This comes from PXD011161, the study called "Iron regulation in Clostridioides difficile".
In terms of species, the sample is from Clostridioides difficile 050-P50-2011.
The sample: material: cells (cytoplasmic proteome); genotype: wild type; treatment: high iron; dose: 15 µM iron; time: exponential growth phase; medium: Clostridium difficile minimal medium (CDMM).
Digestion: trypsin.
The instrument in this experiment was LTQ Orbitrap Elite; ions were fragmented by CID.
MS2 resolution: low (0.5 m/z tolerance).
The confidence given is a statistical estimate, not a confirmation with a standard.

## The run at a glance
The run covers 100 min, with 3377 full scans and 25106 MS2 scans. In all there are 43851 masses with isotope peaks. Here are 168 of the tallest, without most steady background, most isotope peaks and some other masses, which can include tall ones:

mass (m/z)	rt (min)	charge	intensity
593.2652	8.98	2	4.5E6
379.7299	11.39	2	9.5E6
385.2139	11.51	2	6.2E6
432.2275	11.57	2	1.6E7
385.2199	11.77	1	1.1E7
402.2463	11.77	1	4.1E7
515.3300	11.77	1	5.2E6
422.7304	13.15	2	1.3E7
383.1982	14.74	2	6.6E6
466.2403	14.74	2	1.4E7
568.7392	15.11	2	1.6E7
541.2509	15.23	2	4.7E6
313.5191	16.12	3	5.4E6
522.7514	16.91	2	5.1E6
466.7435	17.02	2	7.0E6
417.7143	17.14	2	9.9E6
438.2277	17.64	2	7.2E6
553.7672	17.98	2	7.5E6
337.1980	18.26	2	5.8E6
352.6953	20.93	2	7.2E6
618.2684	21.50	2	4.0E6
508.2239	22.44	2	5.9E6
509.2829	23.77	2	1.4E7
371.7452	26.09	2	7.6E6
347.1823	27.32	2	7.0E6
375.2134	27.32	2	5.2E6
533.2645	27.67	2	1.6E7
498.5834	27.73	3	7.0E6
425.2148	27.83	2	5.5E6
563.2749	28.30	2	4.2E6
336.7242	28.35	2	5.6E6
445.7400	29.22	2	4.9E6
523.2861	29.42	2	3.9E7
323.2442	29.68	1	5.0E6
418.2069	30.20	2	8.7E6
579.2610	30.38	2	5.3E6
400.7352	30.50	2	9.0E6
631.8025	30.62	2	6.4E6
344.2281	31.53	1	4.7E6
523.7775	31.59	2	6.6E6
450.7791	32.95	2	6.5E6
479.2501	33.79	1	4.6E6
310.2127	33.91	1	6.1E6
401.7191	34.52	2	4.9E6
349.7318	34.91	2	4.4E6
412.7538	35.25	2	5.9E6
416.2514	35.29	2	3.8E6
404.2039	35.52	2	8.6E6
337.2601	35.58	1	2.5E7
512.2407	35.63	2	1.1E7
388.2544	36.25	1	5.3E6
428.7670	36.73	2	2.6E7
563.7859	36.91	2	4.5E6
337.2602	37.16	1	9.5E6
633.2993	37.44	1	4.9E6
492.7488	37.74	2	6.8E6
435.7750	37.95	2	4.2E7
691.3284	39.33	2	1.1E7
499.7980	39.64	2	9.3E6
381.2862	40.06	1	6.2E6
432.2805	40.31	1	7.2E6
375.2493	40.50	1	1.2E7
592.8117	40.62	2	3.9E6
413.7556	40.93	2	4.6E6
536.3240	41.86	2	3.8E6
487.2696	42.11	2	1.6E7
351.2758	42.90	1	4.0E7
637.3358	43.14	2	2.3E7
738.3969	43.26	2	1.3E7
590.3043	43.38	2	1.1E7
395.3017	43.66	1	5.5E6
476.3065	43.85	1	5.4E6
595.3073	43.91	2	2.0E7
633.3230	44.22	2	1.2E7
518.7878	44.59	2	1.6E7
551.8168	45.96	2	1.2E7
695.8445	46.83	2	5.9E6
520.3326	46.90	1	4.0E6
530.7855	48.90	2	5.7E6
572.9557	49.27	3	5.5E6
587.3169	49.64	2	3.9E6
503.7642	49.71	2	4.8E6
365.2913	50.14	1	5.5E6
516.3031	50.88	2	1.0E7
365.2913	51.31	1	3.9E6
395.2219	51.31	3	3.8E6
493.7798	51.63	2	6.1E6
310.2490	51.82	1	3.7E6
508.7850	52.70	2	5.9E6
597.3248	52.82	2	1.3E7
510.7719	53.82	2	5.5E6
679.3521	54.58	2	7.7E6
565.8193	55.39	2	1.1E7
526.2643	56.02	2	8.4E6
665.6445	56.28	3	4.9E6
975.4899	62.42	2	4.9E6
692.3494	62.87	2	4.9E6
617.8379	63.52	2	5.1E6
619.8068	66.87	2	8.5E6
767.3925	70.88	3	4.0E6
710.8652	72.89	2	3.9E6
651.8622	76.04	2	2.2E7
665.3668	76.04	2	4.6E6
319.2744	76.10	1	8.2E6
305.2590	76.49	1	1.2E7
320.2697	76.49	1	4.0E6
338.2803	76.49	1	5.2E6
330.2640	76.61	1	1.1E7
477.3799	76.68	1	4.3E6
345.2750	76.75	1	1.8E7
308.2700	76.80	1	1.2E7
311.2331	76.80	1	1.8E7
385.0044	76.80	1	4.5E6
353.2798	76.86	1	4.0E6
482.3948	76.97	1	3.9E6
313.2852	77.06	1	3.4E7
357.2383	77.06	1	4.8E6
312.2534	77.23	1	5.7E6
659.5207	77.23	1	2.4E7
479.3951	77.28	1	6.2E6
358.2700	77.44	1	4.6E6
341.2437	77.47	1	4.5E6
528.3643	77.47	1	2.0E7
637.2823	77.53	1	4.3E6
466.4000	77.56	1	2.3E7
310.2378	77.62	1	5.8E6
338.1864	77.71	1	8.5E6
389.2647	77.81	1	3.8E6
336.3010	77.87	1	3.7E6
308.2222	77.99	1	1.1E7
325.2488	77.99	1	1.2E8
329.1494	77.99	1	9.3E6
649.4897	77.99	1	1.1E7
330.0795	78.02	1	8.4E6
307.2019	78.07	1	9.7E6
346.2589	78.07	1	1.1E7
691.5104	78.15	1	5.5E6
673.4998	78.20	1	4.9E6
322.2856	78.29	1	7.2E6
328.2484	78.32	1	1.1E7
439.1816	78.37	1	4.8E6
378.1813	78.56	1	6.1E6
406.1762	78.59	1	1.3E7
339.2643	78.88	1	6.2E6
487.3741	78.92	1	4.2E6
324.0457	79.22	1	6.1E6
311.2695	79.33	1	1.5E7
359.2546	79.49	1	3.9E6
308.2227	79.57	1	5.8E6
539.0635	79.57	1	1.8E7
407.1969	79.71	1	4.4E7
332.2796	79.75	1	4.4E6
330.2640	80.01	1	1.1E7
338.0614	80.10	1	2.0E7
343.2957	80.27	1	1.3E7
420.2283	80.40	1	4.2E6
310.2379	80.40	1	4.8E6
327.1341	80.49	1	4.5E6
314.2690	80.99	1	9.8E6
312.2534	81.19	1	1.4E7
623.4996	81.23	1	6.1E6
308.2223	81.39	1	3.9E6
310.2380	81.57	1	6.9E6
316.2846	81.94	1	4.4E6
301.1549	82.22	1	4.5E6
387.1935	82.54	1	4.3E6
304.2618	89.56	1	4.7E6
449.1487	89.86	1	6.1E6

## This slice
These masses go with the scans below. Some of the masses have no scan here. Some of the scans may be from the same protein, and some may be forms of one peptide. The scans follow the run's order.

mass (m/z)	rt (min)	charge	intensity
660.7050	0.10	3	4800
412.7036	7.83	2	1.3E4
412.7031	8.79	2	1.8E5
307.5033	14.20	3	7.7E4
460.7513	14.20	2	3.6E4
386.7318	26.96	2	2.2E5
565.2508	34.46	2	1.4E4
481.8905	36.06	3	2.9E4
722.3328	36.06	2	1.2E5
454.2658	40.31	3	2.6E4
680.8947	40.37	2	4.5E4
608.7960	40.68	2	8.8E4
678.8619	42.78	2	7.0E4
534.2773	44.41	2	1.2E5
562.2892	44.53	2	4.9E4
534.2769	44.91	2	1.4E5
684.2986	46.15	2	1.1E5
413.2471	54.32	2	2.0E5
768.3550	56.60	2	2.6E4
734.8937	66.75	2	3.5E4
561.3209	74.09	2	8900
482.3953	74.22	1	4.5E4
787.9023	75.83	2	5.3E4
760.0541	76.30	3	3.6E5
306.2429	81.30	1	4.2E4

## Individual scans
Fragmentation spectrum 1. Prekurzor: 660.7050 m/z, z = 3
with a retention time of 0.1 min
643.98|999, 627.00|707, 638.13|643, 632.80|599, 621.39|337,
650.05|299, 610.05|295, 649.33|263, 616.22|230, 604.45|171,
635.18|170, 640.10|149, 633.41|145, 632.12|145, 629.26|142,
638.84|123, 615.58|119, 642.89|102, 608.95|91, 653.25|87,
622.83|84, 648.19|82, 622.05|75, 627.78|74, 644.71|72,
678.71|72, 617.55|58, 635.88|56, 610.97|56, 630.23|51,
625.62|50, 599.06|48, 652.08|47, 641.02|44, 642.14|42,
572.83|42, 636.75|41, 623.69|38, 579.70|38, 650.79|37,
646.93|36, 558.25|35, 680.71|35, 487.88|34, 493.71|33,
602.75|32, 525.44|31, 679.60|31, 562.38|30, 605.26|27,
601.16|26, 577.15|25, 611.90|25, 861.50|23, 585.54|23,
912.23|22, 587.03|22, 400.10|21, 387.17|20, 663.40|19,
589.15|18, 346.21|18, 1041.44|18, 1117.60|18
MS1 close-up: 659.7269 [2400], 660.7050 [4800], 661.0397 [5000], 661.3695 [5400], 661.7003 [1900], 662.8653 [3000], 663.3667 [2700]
Ranking: not identified

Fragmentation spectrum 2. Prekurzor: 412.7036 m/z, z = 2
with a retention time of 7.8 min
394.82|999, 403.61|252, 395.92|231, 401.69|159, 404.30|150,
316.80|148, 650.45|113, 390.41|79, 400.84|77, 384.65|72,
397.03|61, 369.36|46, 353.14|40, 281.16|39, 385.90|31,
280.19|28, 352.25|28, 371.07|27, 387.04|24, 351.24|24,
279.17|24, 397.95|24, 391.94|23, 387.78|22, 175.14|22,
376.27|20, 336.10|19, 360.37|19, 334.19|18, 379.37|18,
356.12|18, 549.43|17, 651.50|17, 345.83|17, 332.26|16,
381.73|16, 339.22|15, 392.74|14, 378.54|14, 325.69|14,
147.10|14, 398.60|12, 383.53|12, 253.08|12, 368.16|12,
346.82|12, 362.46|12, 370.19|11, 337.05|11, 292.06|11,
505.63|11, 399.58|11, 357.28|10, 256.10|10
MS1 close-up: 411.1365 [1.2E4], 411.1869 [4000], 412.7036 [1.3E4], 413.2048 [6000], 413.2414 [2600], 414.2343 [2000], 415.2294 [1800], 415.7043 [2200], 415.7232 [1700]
Ranking: {"SSTESVSK": "95%"}
Source protein: Transporter, Major Facilitator Superfamily (MFS) (dtpT, A0AAX3H2K1)
Fragment matches:
| m/z | ion |
|---|---|
| 650.45 | y6 |
| 369.36 | y7++ |
| 175.14 | b2 |
| 316.80 | y6-H2O++ |
| 403.61 | prec-H2O++ |
| 651.50 | y6 isotope |

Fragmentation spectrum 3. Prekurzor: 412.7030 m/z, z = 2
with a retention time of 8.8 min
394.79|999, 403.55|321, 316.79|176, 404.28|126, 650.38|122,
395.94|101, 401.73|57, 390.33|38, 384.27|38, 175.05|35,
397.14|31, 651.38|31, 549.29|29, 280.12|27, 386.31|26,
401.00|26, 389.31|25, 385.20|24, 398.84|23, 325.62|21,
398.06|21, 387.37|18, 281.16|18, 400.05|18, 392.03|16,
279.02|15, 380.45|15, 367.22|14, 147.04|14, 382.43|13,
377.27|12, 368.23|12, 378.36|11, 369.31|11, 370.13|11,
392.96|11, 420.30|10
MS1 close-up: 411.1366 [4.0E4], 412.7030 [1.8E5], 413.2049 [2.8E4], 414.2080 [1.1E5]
Ranking: {"SSTESVSK": "99%"}
Source protein: Transporter, Major Facilitator Superfamily (MFS) (dtpT, A0AAX3H2K1)
Fragment matches:
| m/z | ion |
|---|---|
| 549.29 | y5 |
| 650.38 | y6 |
| 325.62 | y6++ |
| 175.05 | b2 |
| 316.79 | y6-H2O++ |
| 403.55 | prec-H2O++ |
| 651.38 | y6 isotope |

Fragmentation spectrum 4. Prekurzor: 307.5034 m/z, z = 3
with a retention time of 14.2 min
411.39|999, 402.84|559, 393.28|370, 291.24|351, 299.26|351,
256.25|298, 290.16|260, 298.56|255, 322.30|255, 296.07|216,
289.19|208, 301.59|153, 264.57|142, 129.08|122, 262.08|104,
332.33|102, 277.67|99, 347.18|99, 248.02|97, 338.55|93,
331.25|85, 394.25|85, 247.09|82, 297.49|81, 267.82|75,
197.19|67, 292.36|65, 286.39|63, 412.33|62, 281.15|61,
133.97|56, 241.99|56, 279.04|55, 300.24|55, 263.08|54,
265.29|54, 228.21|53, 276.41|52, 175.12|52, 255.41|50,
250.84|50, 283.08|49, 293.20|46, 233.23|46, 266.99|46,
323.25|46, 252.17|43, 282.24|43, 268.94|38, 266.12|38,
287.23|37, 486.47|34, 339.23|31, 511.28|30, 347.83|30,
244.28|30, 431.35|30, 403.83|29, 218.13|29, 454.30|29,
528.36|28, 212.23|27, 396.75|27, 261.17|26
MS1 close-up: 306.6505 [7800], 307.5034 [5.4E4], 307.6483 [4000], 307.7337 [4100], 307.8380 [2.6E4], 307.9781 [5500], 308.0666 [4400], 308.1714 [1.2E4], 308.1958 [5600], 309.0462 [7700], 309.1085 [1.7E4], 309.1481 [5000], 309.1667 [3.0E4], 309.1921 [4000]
Ranking: {"VKDGQAFR": "99%"}
Source protein: Sodium:amino acid symporter (NCTC13307_02178, A0A381IAC5)
Fragment matches:
| m/z | ion |
|---|---|
| 175.12 | y1 |
| 322.30 | y2 |
| 393.28 | y3 |
| 347.18 | y6++ |
| 411.39 | y7++ |
| 228.21 | b2 |
| 528.36 | b5 |
| 264.57 | b5++ |
| 291.24 | b6-H2O++ |
| 301.59 | prec-H2O+++ |
| 394.25 | y3 isotope |

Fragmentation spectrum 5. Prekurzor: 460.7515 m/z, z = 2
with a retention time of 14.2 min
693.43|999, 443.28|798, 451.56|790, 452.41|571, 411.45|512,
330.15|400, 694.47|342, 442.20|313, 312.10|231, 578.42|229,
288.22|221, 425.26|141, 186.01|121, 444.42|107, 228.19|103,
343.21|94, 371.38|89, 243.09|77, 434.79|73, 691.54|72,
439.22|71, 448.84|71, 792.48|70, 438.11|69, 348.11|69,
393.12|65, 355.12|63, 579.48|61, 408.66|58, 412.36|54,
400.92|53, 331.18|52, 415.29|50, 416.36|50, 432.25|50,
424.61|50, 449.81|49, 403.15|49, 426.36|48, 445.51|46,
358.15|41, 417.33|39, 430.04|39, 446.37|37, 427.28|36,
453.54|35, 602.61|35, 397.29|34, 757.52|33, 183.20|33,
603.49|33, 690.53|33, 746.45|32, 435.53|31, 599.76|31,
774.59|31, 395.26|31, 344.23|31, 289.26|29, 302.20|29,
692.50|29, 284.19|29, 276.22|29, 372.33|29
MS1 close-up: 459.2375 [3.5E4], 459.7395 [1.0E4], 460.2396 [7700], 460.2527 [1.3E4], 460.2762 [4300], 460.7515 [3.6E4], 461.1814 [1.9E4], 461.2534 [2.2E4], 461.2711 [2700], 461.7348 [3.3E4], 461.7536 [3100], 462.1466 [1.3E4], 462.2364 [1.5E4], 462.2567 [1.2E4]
Ranking: {"VKDGQAFR": "95%"}
Source protein: Sodium:amino acid symporter (NCTC13307_02178, A0A381IAC5)
Fragment matches:
| m/z | ion |
|---|---|
| 578.42 | y5 |
| 693.43 | y6 |
| 411.45 | y7++ |
| 228.19 | b2 |
| 343.21 | b3 |
| 746.45 | b7 |
| 451.56 | prec-H2O++ |
| 579.48 | y5 isotope |
| 694.47 | y6 isotope |

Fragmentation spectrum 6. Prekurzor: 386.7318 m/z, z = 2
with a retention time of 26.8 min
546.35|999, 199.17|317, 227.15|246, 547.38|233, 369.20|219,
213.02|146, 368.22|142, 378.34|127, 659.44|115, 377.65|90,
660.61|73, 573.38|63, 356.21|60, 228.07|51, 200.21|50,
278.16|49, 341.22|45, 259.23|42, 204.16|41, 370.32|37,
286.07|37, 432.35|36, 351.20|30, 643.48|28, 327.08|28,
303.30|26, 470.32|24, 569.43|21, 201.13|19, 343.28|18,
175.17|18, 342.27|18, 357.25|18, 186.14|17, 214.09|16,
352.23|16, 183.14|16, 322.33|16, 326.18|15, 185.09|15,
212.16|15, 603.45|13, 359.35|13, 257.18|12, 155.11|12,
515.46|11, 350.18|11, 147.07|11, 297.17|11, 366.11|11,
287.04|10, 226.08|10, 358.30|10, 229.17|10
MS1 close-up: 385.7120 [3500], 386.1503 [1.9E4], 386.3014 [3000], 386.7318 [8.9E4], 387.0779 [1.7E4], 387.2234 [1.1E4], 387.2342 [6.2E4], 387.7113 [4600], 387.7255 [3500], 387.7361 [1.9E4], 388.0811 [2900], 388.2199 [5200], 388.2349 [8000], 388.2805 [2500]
Ranking: {"LLNEVGK": "99%"}
Source protein: Transporter, Major Facilitator Superfamily (MFS) (dtpT, A0AAX3H2K1)
Fragment matches:
| m/z | ion |
|---|---|
| 204.16 | y2 |
| 303.30 | y3 |
| 432.35 | y4 |
| 546.35 | y5 |
| 659.44 | y6 |
| 227.15 | b2 |
| 341.22 | b3 |
| 470.32 | b4 |
| 569.43 | b5 |
| 199.17 | a2 |
| 377.65 | prec-H2O++ |
| 547.38 | y5 isotope |

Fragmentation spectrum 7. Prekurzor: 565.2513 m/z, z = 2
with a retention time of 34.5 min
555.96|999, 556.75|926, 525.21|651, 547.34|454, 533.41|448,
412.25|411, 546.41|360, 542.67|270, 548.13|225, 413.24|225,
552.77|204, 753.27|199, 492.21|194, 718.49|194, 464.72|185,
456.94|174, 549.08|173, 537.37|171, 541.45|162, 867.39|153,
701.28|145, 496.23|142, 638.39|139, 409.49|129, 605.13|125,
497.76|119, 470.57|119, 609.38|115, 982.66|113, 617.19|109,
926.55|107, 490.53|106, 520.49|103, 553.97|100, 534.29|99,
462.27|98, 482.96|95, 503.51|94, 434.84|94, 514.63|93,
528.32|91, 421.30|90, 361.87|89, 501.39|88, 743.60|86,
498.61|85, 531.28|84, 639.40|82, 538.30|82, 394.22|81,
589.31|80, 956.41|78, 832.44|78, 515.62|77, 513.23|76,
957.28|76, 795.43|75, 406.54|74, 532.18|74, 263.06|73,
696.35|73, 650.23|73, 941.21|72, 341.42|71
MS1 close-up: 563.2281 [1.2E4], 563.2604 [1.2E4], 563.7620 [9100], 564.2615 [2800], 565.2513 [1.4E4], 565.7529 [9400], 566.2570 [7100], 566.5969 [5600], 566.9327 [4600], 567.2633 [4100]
Ranking: {"M[+15.9949]DNDLINAAH": "99%"}
Source protein: ABC-type transport system,spermidine/putrescine permease (potB, Q18AM7)
Fragment matches:
| m/z | ion |
|---|---|
| 412.25 | y4 |
| 525.21 | y5 |
| 638.39 | y6 |
| 753.27 | y7 |
| 867.39 | y8 |
| 263.06 | b2 |
| 492.21 | b4 |
| 605.13 | b5 |
| 718.49 | b6 |
| 832.44 | b7 |
| 394.22 | y4-H2O |
| 701.28 | b6-NH3 |
| 956.41 | b9-H2O |
| 555.96 | prec-H2O++ |

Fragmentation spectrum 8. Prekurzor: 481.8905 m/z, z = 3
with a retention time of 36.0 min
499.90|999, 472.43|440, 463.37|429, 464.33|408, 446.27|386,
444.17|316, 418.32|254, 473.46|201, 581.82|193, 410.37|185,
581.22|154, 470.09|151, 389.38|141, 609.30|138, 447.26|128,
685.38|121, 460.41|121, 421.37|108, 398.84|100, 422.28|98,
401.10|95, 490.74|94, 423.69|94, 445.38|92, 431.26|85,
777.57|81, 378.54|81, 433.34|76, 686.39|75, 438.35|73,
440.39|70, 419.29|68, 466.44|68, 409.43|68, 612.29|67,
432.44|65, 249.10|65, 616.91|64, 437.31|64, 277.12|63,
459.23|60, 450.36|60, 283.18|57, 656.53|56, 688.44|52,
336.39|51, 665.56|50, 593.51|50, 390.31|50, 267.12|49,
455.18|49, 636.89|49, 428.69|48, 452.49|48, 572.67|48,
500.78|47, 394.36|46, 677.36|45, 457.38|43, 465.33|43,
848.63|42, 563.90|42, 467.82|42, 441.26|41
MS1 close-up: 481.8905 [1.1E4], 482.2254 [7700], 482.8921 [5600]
Ranking: {"GGPAYYM[+15.9949]EQGLNK": "98%"}
Source protein: Sodium:amino acid symporter (NCTC13307_02178, A0A381IAC5)
Fragment matches:
| m/z | ion |
|---|---|
| 431.26 | y4 |
| 688.44 | y6 |
| 499.90 | y8++ |
| 581.22 | y9++ |
| 616.91 | y10++ |
| 665.56 | y11++ |
| 283.18 | b4 |
| 446.27 | b5 |
| 609.30 | b6 |
| 378.54 | b7++ |
| 418.32 | y7++ or a5 |
| 447.26 | b5 isotope |

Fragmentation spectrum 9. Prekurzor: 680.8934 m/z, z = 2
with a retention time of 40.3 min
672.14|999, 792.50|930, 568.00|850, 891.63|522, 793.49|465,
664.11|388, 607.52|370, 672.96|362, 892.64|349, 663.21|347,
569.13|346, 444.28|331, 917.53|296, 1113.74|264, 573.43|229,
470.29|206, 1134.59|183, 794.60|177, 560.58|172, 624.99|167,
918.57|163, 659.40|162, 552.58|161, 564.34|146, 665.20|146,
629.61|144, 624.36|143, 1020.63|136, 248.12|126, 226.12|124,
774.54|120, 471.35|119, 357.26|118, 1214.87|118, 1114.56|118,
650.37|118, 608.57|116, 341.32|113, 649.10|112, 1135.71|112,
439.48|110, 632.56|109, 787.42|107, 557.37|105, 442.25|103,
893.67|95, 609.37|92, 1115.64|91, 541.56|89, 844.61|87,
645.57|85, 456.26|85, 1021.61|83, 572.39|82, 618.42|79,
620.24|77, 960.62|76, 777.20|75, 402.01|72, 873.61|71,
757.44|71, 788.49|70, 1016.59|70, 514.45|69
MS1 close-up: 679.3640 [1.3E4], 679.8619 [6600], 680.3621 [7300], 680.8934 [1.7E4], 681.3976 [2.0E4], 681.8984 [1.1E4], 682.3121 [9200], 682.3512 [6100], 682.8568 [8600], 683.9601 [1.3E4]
Compared with scan 6, this peptide measures about 588.32 Da heavier. Recurring here: scan 6's b3 and b4. Moved by the same mass: scan 6's y2 to 792.50 (y7 here), y3 to 891.63 (y8 here), y4 to 1020.63 (y9 here), y5 to 1134.59 (y10 here).
Ranking: {"LLNEVGKYPVTK": "99%"}
Source protein: Transporter, Major Facilitator Superfamily (MFS) (dtpT, A0AAX3H2K1)
Fragment matches:
| m/z | ion |
|---|---|
| 248.12 | y2 |
| 444.28 | y4 |
| 607.52 | y5 |
| 792.50 | y7 |
| 891.63 | y8 |
| 1020.63 | y9 |
| 1134.59 | y10 |
| 568.00 | y10++ |
| 624.36 | y11++ |
| 341.32 | b3 |
| 470.29 | b4 |
| 917.53 | b8 |
| 1113.74 | b10 |
| 557.37 | b10++ |
| 873.61 | y8-H2O |
| 442.25 | a4 |
| 672.14 | prec-H2O++ |
| 608.57 | y5 isotope |
| 793.49 | y7 isotope |
| 892.64 | y8 isotope |
| 918.57 | b8 isotope |
| 1021.61 | y9 isotope |
| 1114.56 | b10 isotope |
| 1135.71 | y10 isotope |

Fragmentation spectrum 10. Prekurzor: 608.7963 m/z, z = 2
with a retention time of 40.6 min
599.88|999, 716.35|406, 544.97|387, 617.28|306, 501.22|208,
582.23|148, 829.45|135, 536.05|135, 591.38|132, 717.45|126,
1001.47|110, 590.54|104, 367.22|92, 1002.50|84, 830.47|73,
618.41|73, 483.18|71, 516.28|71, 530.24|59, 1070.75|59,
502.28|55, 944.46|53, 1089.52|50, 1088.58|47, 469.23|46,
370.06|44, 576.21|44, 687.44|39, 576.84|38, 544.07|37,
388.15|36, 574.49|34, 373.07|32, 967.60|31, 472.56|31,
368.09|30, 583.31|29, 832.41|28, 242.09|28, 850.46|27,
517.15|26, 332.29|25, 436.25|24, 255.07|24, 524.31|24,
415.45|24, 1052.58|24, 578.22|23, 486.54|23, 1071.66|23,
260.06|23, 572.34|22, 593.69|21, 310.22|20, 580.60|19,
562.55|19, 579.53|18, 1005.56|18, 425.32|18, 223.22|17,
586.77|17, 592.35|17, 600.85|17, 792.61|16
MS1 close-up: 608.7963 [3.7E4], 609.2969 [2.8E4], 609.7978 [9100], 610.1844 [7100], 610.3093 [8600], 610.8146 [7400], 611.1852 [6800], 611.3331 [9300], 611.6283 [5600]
Ranking: {"GASGDIVSYGYK": "99%"}
Source protein: Transporter, Major Facilitator Superfamily (MFS) (dtpT, A0AAX3H2K1)
Fragment matches:
| m/z | ion |
|---|---|
| 310.22 | y2 |
| 367.22 | y3 |
| 530.24 | y4 |
| 617.28 | y5 |
| 716.35 | y6 |
| 829.45 | y7 |
| 944.46 | y8 |
| 1001.47 | y9 |
| 1088.58 | y10 |
| 544.97 | y10++ |
| 388.15 | b5 |
| 501.22 | b6 |
| 687.44 | b8 |
| 850.46 | b9 |
| 536.05 | y10-H2O++ |
| 255.07 | b4-H2O |
| 370.06 | b5-H2O |
| 483.18 | b6-H2O |
| 582.23 | b7-H2O |
| 832.41 | b9-H2O |
| 572.34 | a7 |
| 599.88 | prec-H2O++ |
| 368.09 | y3 isotope |
| 502.28 | b6 isotope |
| 583.31 | b7-H2O isotope |
| 618.41 | y5 isotope |
| 717.45 | y6 isotope |
| 830.47 | y7 isotope |
| 1002.50 | y9 isotope |

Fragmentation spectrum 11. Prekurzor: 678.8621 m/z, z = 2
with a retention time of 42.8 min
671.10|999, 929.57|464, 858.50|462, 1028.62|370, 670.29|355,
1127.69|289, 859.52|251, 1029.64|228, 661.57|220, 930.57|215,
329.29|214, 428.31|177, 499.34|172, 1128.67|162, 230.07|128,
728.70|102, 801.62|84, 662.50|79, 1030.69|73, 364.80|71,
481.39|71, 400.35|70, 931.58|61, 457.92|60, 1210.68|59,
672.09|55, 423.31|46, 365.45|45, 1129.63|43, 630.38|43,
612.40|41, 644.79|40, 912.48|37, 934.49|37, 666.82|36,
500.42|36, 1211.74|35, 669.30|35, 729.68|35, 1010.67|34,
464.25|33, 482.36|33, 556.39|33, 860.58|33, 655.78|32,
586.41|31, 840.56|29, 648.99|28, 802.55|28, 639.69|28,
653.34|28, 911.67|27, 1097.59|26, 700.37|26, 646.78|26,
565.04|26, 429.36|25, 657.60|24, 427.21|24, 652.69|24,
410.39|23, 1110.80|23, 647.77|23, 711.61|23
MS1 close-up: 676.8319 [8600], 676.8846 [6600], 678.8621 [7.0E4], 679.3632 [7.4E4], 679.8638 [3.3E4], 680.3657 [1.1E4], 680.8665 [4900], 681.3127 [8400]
Ranking: no peptide assigned

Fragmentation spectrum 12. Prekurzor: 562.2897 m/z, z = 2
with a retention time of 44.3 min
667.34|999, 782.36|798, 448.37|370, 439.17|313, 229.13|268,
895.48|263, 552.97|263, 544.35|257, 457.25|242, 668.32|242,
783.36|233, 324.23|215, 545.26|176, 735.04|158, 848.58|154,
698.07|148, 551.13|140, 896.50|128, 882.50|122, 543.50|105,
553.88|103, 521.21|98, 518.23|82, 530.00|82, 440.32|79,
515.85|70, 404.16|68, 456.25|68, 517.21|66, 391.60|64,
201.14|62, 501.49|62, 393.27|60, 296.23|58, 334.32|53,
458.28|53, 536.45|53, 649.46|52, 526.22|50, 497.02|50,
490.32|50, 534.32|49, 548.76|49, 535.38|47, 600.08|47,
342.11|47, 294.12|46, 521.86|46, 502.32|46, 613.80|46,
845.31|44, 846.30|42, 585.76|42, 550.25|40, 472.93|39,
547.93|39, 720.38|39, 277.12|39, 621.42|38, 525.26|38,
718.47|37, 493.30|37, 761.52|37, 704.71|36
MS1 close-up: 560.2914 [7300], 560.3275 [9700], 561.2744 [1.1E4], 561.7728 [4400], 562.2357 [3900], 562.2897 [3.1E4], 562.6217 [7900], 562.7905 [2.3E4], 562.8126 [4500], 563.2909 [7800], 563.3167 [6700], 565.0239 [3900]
Ranking: {"EVIDPIYM[+15.9949]K": "99%"}
Source protein: ABC-type transport system,spermidine/putrescine permease (potB, Q18AM7)
Fragment matches:
| m/z | ion |
|---|---|
| 294.12 | y2 |
| 667.34 | y5 |
| 782.36 | y6 |
| 895.48 | y7 |
| 448.37 | y7++ |
| 229.13 | b2 |
| 342.11 | b3 |
| 277.12 | y2-NH3 |
| 324.23 | b3-H2O |
| 201.14 | a2 |
| 439.17 | y3-H2O or b4-H2O |
| 457.25 | y3 or b4 |
| 668.32 | y5 isotope |
| 783.36 | y6 isotope |
| 896.50 | y7 isotope |

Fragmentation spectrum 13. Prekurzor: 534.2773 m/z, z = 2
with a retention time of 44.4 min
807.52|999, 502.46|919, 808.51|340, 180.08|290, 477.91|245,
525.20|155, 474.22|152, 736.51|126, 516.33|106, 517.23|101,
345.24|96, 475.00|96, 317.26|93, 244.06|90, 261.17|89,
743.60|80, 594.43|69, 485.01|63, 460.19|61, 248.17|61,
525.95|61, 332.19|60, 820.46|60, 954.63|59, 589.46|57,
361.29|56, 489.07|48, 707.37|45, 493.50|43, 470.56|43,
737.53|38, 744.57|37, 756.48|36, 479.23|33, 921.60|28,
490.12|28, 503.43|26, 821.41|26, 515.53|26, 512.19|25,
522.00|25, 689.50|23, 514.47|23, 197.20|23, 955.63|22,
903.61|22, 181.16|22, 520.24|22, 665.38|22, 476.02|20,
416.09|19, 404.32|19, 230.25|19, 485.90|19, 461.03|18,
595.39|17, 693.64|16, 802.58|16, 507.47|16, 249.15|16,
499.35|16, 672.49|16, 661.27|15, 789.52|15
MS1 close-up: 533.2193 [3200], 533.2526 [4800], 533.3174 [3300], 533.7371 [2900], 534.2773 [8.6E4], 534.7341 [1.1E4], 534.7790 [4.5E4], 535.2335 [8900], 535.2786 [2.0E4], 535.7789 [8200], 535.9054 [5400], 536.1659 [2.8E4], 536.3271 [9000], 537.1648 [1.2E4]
Ranking: {"LM[+15.9949]AM[+15.9949]DLLTK": "99%"}
Source protein: Transporter, Major Facilitator Superfamily (MFS) (dtpT, A0AAX3H2K1)
Fragment matches:
| m/z | ion |
|---|---|
| 248.17 | y2 |
| 361.29 | y3 |
| 474.22 | y4 |
| 589.46 | y5 |
| 736.51 | y6 |
| 807.52 | y7 |
| 954.63 | y8 |
| 477.91 | y8++ |
| 261.17 | b2 |
| 332.19 | b3 |
| 479.23 | b4 |
| 594.43 | b5 |
| 707.37 | b6 |
| 820.46 | b7 |
| 921.60 | b8 |
| 789.52 | y7-H2O |
| 689.50 | b6-H2O |
| 903.61 | b8-H2O |
| 525.20 | prec-H2O++ |
| 595.39 | b5 isotope |
| 737.53 | y6 isotope |
| 808.51 | y7 isotope |
| 821.41 | b7 isotope |
| 955.63 | y8 isotope |

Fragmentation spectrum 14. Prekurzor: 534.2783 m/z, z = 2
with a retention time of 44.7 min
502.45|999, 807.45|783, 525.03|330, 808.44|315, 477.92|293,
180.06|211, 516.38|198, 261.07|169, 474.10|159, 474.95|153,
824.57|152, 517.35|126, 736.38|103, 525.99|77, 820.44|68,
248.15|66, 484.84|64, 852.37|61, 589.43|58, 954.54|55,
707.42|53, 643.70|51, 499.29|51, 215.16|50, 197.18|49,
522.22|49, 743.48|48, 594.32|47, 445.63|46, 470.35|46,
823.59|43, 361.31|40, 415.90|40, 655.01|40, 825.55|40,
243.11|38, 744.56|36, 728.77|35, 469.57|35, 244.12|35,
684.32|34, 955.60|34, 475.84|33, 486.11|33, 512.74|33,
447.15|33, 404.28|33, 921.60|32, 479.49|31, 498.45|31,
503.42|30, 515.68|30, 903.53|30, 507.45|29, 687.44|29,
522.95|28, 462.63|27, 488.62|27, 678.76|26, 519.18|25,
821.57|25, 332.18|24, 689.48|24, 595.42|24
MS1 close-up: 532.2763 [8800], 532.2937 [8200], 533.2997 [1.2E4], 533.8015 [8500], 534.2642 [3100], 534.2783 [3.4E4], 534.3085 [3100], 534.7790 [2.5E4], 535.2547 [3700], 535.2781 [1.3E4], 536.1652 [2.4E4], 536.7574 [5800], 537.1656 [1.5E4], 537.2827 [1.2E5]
Same precursor as scan 13 and at about the same time. The peaks in common include that scan's y2, y3, y4, y5, y6, y7, y8 and y8++.
Ranking: {"LM[+15.9949]AM[+15.9949]DLLTK": "99%"}
Source protein: Transporter, Major Facilitator Superfamily (MFS) (dtpT, A0AAX3H2K1)
Fragment matches:
| m/z | ion |
|---|---|
| 248.15 | y2 |
| 361.31 | y3 |
| 474.10 | y4 |
| 589.43 | y5 |
| 736.38 | y6 |
| 807.45 | y7 |
| 954.54 | y8 |
| 477.92 | y8++ |
| 261.07 | b2 |
| 332.18 | b3 |
| 594.32 | b5 |
| 707.42 | b6 |
| 820.44 | b7 |
| 921.60 | b8 |
| 243.11 | b2-H2O |
| 903.53 | b8-H2O |
| 525.03 | prec-H2O++ |
| 595.42 | b5 isotope |
| 808.44 | y7 isotope |
| 821.57 | b7 isotope |
| 955.60 | y8 isotope |

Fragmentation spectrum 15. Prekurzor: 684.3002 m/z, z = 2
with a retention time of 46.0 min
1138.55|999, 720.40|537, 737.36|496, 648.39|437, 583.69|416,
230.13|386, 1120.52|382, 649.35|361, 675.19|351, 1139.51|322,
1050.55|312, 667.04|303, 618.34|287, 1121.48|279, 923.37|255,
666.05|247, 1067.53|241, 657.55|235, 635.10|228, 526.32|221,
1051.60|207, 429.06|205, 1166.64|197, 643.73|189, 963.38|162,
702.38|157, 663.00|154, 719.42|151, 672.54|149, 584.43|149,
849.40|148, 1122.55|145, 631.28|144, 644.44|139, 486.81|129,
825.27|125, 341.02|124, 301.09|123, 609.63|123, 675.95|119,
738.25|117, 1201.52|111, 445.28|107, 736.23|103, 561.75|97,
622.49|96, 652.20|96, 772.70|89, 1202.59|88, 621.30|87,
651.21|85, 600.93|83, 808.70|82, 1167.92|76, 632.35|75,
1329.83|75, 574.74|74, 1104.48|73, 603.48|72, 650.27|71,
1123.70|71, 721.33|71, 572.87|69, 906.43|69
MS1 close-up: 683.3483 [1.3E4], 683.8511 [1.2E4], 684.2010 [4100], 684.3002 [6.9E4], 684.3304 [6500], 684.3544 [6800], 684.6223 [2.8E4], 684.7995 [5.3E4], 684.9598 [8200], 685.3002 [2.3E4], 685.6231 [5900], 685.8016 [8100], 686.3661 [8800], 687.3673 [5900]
Ranking: {"GLFSNEAGM[+15.9949]GSAPN": "99%"}
Source protein: Sodium:amino acid symporter (NCTC13307_02178, A0A381IAC5)
Fragment matches:
| m/z | ion |
|---|---|
| 230.13 | y2 |
| 301.09 | y3 |
| 445.28 | y5 |
| 649.35 | y7 |
| 720.40 | y8 |
| 849.40 | y9 |
| 963.38 | y10 |
| 1050.55 | y11 |
| 648.39 | b6 |
| 719.42 | b7 |
| 923.37 | b9 |
| 1067.53 | b11 |
| 1138.55 | b12 |
| 906.43 | b9-NH3 |
| 1120.52 | b12-H2O |
| 631.28 | b6-NH3 or y7-H2O |
| 702.38 | b7-NH3 or y8-H2O |
| 675.19 | prec-H2O++ |
| 650.27 | y7 isotope |
| 721.33 | y8 isotope |
| 1051.60 | y11 isotope |
| 1139.51 | b12 isotope |

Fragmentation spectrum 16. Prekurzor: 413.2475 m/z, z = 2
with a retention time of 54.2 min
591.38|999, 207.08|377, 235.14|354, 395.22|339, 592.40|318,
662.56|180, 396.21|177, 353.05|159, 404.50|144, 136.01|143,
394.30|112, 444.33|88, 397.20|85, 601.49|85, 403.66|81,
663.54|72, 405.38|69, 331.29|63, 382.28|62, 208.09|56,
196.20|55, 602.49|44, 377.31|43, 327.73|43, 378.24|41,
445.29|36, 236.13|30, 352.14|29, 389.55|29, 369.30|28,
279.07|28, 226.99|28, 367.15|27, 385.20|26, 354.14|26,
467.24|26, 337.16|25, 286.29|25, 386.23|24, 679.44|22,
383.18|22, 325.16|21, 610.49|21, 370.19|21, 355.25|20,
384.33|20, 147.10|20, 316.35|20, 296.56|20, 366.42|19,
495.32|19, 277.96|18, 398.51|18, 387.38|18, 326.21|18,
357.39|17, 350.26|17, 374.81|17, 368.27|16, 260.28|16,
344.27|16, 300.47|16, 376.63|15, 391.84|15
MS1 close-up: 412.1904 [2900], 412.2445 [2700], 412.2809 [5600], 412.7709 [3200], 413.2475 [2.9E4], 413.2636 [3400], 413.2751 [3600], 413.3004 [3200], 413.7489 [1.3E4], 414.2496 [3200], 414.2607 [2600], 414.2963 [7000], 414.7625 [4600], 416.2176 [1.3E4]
Ranking: {"YAFIALK": "99%"}
Source protein: Sodium:amino acid symporter (NCTC13307_02178, A0A381IAC5)
Fragment matches:
| m/z | ion |
|---|---|
| 147.10 | y1 |
| 260.28 | y2 |
| 331.29 | y3 |
| 444.33 | y4 |
| 591.38 | y5 |
| 662.56 | y6 |
| 235.14 | b2 |
| 382.28 | b3 |
| 495.32 | b4 |
| 679.44 | b6 |
| 207.08 | a2 |
| 404.50 | prec-H2O++ |
| 383.18 | b3 isotope |
| 445.29 | y4 isotope |
| 592.40 | y5 isotope |
| 663.54 | y6 isotope |

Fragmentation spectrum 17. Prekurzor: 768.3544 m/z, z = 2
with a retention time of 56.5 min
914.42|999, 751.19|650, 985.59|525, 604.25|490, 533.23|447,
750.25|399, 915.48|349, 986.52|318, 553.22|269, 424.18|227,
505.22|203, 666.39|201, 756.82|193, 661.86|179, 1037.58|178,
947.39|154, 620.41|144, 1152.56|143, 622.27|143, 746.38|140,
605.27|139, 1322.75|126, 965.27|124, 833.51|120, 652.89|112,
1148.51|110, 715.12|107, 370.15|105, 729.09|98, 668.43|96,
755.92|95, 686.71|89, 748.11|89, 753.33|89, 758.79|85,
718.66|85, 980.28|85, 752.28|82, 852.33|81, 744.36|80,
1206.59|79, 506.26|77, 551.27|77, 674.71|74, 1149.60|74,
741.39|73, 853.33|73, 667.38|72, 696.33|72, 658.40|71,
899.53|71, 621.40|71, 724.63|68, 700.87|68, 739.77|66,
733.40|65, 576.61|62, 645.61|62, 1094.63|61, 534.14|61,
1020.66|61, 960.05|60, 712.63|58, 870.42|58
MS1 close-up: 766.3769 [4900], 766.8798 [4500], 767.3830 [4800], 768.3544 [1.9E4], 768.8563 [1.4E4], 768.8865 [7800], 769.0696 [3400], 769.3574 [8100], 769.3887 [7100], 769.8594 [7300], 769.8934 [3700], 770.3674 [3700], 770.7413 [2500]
Ranking: {"ESGGGYAFTLENYK": "90%"}
Source protein: ABC-type transport system,spermidine/putrescine permease (potB, Q18AM7)
Fragment matches:
| m/z | ion |
|---|---|
| 424.18 | y3 |
| 553.22 | y4 |
| 666.39 | y5 |
| 914.42 | y7 |
| 985.59 | y8 |
| 1148.51 | y9 |
| 551.27 | b6 |
| 622.27 | b7 |
| 870.42 | b9 |
| 370.15 | b5-H2O |
| 533.23 | b6-H2O |
| 604.25 | b7-H2O |
| 852.33 | b9-H2O |
| 741.39 | a8 |
| 605.27 | b7-H2O isotope |
| 667.38 | y5 isotope |
| 915.48 | y7 isotope |
| 986.52 | y8 isotope |
| 1149.60 | y9 isotope |

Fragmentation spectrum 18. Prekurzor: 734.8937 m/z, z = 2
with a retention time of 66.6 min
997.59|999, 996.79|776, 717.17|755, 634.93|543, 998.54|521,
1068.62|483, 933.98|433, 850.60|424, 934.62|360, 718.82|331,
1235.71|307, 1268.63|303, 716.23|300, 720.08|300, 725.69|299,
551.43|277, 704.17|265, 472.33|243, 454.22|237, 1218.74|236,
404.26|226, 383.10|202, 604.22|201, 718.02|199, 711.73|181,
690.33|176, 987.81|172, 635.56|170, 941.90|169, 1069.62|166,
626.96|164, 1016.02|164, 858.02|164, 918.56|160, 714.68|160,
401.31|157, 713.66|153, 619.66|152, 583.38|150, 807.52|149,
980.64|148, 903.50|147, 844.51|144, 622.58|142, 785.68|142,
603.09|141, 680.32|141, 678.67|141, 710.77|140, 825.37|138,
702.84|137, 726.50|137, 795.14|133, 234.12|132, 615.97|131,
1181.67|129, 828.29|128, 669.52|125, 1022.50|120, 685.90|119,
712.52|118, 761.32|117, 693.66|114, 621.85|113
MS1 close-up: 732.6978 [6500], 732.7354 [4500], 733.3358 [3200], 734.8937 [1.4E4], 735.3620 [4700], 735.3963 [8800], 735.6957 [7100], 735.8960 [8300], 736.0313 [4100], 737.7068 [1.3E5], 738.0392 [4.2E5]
Ranking: {"TVSLAFNNAFGISK": "99%"}
Source protein: Sodium:amino acid symporter (NCTC13307_02178, A0A381IAC5)
Fragment matches:
| m/z | ion |
|---|---|
| 234.12 | y2 |
| 404.26 | y4 |
| 551.43 | y5 |
| 850.60 | y8 |
| 997.59 | y9 |
| 1068.62 | y10 |
| 1181.67 | y11 |
| 1268.63 | y12 |
| 634.93 | y12++ |
| 401.31 | b4 |
| 472.33 | b5 |
| 918.56 | b9 |
| 1235.71 | b12 |
| 1218.74 | b12-NH3 |
| 998.54 | y9 isotope |
| 1069.62 | y10 isotope |

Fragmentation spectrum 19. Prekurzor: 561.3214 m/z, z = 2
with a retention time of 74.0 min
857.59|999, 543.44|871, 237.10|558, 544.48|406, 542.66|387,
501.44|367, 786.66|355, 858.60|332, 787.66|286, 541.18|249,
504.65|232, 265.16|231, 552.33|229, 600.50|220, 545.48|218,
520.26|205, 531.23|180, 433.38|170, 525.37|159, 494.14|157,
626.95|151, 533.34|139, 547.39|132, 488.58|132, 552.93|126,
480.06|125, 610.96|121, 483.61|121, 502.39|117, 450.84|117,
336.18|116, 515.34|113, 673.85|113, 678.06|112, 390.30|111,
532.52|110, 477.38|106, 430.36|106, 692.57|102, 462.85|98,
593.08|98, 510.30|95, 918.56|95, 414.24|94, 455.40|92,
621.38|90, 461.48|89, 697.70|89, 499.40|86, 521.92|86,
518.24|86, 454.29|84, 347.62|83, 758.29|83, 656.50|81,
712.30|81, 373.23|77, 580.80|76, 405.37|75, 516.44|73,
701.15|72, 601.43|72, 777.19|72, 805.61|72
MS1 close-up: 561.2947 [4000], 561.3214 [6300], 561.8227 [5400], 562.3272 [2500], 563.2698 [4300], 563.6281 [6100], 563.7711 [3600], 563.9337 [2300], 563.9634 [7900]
Ranking: {"TYAWVAILGK": "99%"}
Source protein: ABC-type transport system,spermidine/putrescine permease (potB, Q18AM7)
Fragment matches:
| m/z | ion |
|---|---|
| 430.36 | y4 |
| 501.44 | y5 |
| 600.50 | y6 |
| 786.66 | y7 |
| 857.59 | y8 |
| 265.16 | b2 |
| 336.18 | b3 |
| 621.38 | b5 |
| 805.61 | b7 |
| 918.56 | b8 |
| 237.10 | a2 |
| 552.33 | prec-H2O++ |
| 502.39 | y5 isotope |
| 601.43 | y6 isotope |
| 858.60 | y8 isotope |

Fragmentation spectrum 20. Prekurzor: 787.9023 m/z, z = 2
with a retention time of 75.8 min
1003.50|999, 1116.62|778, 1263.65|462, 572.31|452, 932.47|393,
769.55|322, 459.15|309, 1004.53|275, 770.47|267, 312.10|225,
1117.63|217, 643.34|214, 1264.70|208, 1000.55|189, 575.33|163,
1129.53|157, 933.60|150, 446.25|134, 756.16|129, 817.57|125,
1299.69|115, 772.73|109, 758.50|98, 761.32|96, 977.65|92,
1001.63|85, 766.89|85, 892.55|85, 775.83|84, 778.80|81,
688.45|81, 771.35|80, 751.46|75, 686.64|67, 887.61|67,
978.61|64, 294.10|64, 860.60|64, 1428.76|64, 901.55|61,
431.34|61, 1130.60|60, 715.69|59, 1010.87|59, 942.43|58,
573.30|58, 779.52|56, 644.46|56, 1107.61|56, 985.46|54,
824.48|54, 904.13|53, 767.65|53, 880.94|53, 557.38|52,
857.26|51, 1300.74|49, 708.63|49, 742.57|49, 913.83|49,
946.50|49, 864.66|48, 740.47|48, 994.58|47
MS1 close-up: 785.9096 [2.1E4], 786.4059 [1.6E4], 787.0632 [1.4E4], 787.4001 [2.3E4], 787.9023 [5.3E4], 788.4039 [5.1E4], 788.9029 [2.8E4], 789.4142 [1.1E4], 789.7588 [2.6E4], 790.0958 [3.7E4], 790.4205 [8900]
Ranking: {"DPVFIADEIEGLEK": "99%"}
Source protein: Sodium:amino acid symporter (NCTC13307_02178, A0A381IAC5)
Fragment matches:
| m/z | ion |
|---|---|
| 446.25 | y4 |
| 575.33 | y5 |
| 688.45 | y6 |
| 817.57 | y7 |
| 932.47 | y8 |
| 1003.50 | y9 |
| 1116.62 | y10 |
| 1263.65 | y11 |
| 312.10 | b3 |
| 459.15 | b4 |
| 572.31 | b5 |
| 643.34 | b6 |
| 758.50 | b7 |
| 1000.55 | b9 |
| 1129.53 | b10 |
| 1299.69 | b12 |
| 1428.76 | b13 |
| 557.38 | y5-H2O |
| 985.46 | y9-H2O |
| 294.10 | b3-H2O |
| 740.47 | b7-H2O |
| 431.34 | a4 |
| 778.80 | prec-H2O++ |
| 573.30 | b5 isotope |
| 644.46 | b6 isotope |
| 933.60 | y8 isotope |
| 1001.63 | b9 isotope |
| 1004.53 | y9 isotope |
| 1117.63 | y10 isotope |
| 1130.60 | b10 isotope |
| 1264.70 | y11 isotope |
| 1300.74 | b12 isotope |

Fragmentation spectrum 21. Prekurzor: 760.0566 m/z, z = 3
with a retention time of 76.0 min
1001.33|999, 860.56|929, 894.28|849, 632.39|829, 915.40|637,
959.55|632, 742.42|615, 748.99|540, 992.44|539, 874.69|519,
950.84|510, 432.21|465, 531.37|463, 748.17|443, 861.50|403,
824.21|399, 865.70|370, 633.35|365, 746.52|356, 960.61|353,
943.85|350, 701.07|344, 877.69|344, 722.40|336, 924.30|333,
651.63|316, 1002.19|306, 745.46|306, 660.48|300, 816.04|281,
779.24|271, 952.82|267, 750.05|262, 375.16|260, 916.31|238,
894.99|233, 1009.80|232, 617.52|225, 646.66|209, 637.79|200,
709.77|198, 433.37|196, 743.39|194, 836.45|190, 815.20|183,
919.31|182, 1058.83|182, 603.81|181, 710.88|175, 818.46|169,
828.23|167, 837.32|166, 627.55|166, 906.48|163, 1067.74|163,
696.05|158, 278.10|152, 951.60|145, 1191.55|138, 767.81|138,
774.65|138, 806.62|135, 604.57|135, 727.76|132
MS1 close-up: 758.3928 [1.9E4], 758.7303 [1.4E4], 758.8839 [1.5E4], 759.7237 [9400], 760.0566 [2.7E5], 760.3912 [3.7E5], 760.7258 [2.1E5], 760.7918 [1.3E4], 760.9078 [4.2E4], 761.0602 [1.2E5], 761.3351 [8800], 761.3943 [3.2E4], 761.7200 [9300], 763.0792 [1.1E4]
Ranking: {"YAYVYVSILGGDEESTLTGLK": "70%"}
Source protein: Ribosome-binding factor A (rbfA, Q18BH6), if the peptide is right
Fragment matches:
| m/z | ion |
|---|---|
| 531.37 | y5 |
| 632.39 | y6 |
| 603.81 | y12++ |
| 959.55 | b8 |
| 651.63 | b12++ |
| 824.21 | b15++ |
| 874.69 | b16++ |
| 865.70 | b16-H2O++ |
| 818.46 | a7 |
| 660.48 | y13++ or b5 |
| 633.35 | y6 isotope |
| 960.61 | b8 isotope |

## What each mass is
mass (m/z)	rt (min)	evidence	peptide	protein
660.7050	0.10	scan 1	unknown	-
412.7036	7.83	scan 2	SSTESVSK	dtpT
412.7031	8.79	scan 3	SSTESVSK	dtpT
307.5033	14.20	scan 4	VKDGQAFR	Sodium:amino acid symporter (A0A381IAC5)
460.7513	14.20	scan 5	VKDGQAFR	Sodium:amino acid symporter (A0A381IAC5)
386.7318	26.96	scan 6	LLNEVGK	dtpT
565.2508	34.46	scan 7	M[+15.9949]DNDLINAAH	potB
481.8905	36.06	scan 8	GGPAYYM[+15.9949]EQGLNK	Sodium:amino acid symporter (A0A381IAC5)
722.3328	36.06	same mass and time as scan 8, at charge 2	GGPAYYM[+15.9949]EQGLNK	Sodium:amino acid symporter (A0A381IAC5)
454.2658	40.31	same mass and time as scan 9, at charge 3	LLNEVGKYPVTK	dtpT
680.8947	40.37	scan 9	LLNEVGKYPVTK	dtpT
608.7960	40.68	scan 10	GASGDIVSYGYK	dtpT
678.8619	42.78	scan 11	unknown	-
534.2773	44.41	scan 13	LM[+15.9949]AM[+15.9949]DLLTK	dtpT
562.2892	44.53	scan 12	EVIDPIYM[+15.9949]K	potB
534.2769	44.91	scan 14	LM[+15.9949]AM[+15.9949]DLLTK	dtpT
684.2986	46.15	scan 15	GLFSNEAGM[+15.9949]GSAPN	Sodium:amino acid symporter (A0A381IAC5)
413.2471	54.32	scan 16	YAFIALK	Sodium:amino acid symporter (A0A381IAC5)
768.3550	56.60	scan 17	ESGGGYAFTLENYK	potB
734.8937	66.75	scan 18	TVSLAFNNAFGISK	Sodium:amino acid symporter (A0A381IAC5)
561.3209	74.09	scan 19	TYAWVAILGK	potB
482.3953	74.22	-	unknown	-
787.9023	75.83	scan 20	DPVFIADEIEGLEK	Sodium:amino acid symporter (A0A381IAC5)
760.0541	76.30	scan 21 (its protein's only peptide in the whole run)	YAYVYVSILGGDEESTLTGLK (uncertain)	rbfA, if the peptide is right (rests on one peptide)
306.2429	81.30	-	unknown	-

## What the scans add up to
- Scans 2, 3, 6, 9, 10, 13 and 14: 5 peptides of Transporter, Major Facilitator Superfamily (MFS) (dtpT, A0AAX3H2K1). These scans cover residues 2-9, 182-193, 217-228 and 453-461 of its 463 residues.
- Scans 4, 5, 8, 15, 16, 18 and 20: 6 peptides of Sodium:amino acid symporter (NCTC13307_02178, A0A381IAC5). These scans cover residues 132-152, 178-191, 276-289, 438-444 and 456-469 of its 483 residues.
- Scans 7, 12, 17 and 19: 4 peptides of ABC-type transport system,spermidine/putrescine permease (potB, Q18AM7). These scans cover residues 34-56, 110-119 and 167-176 of its 278 residues.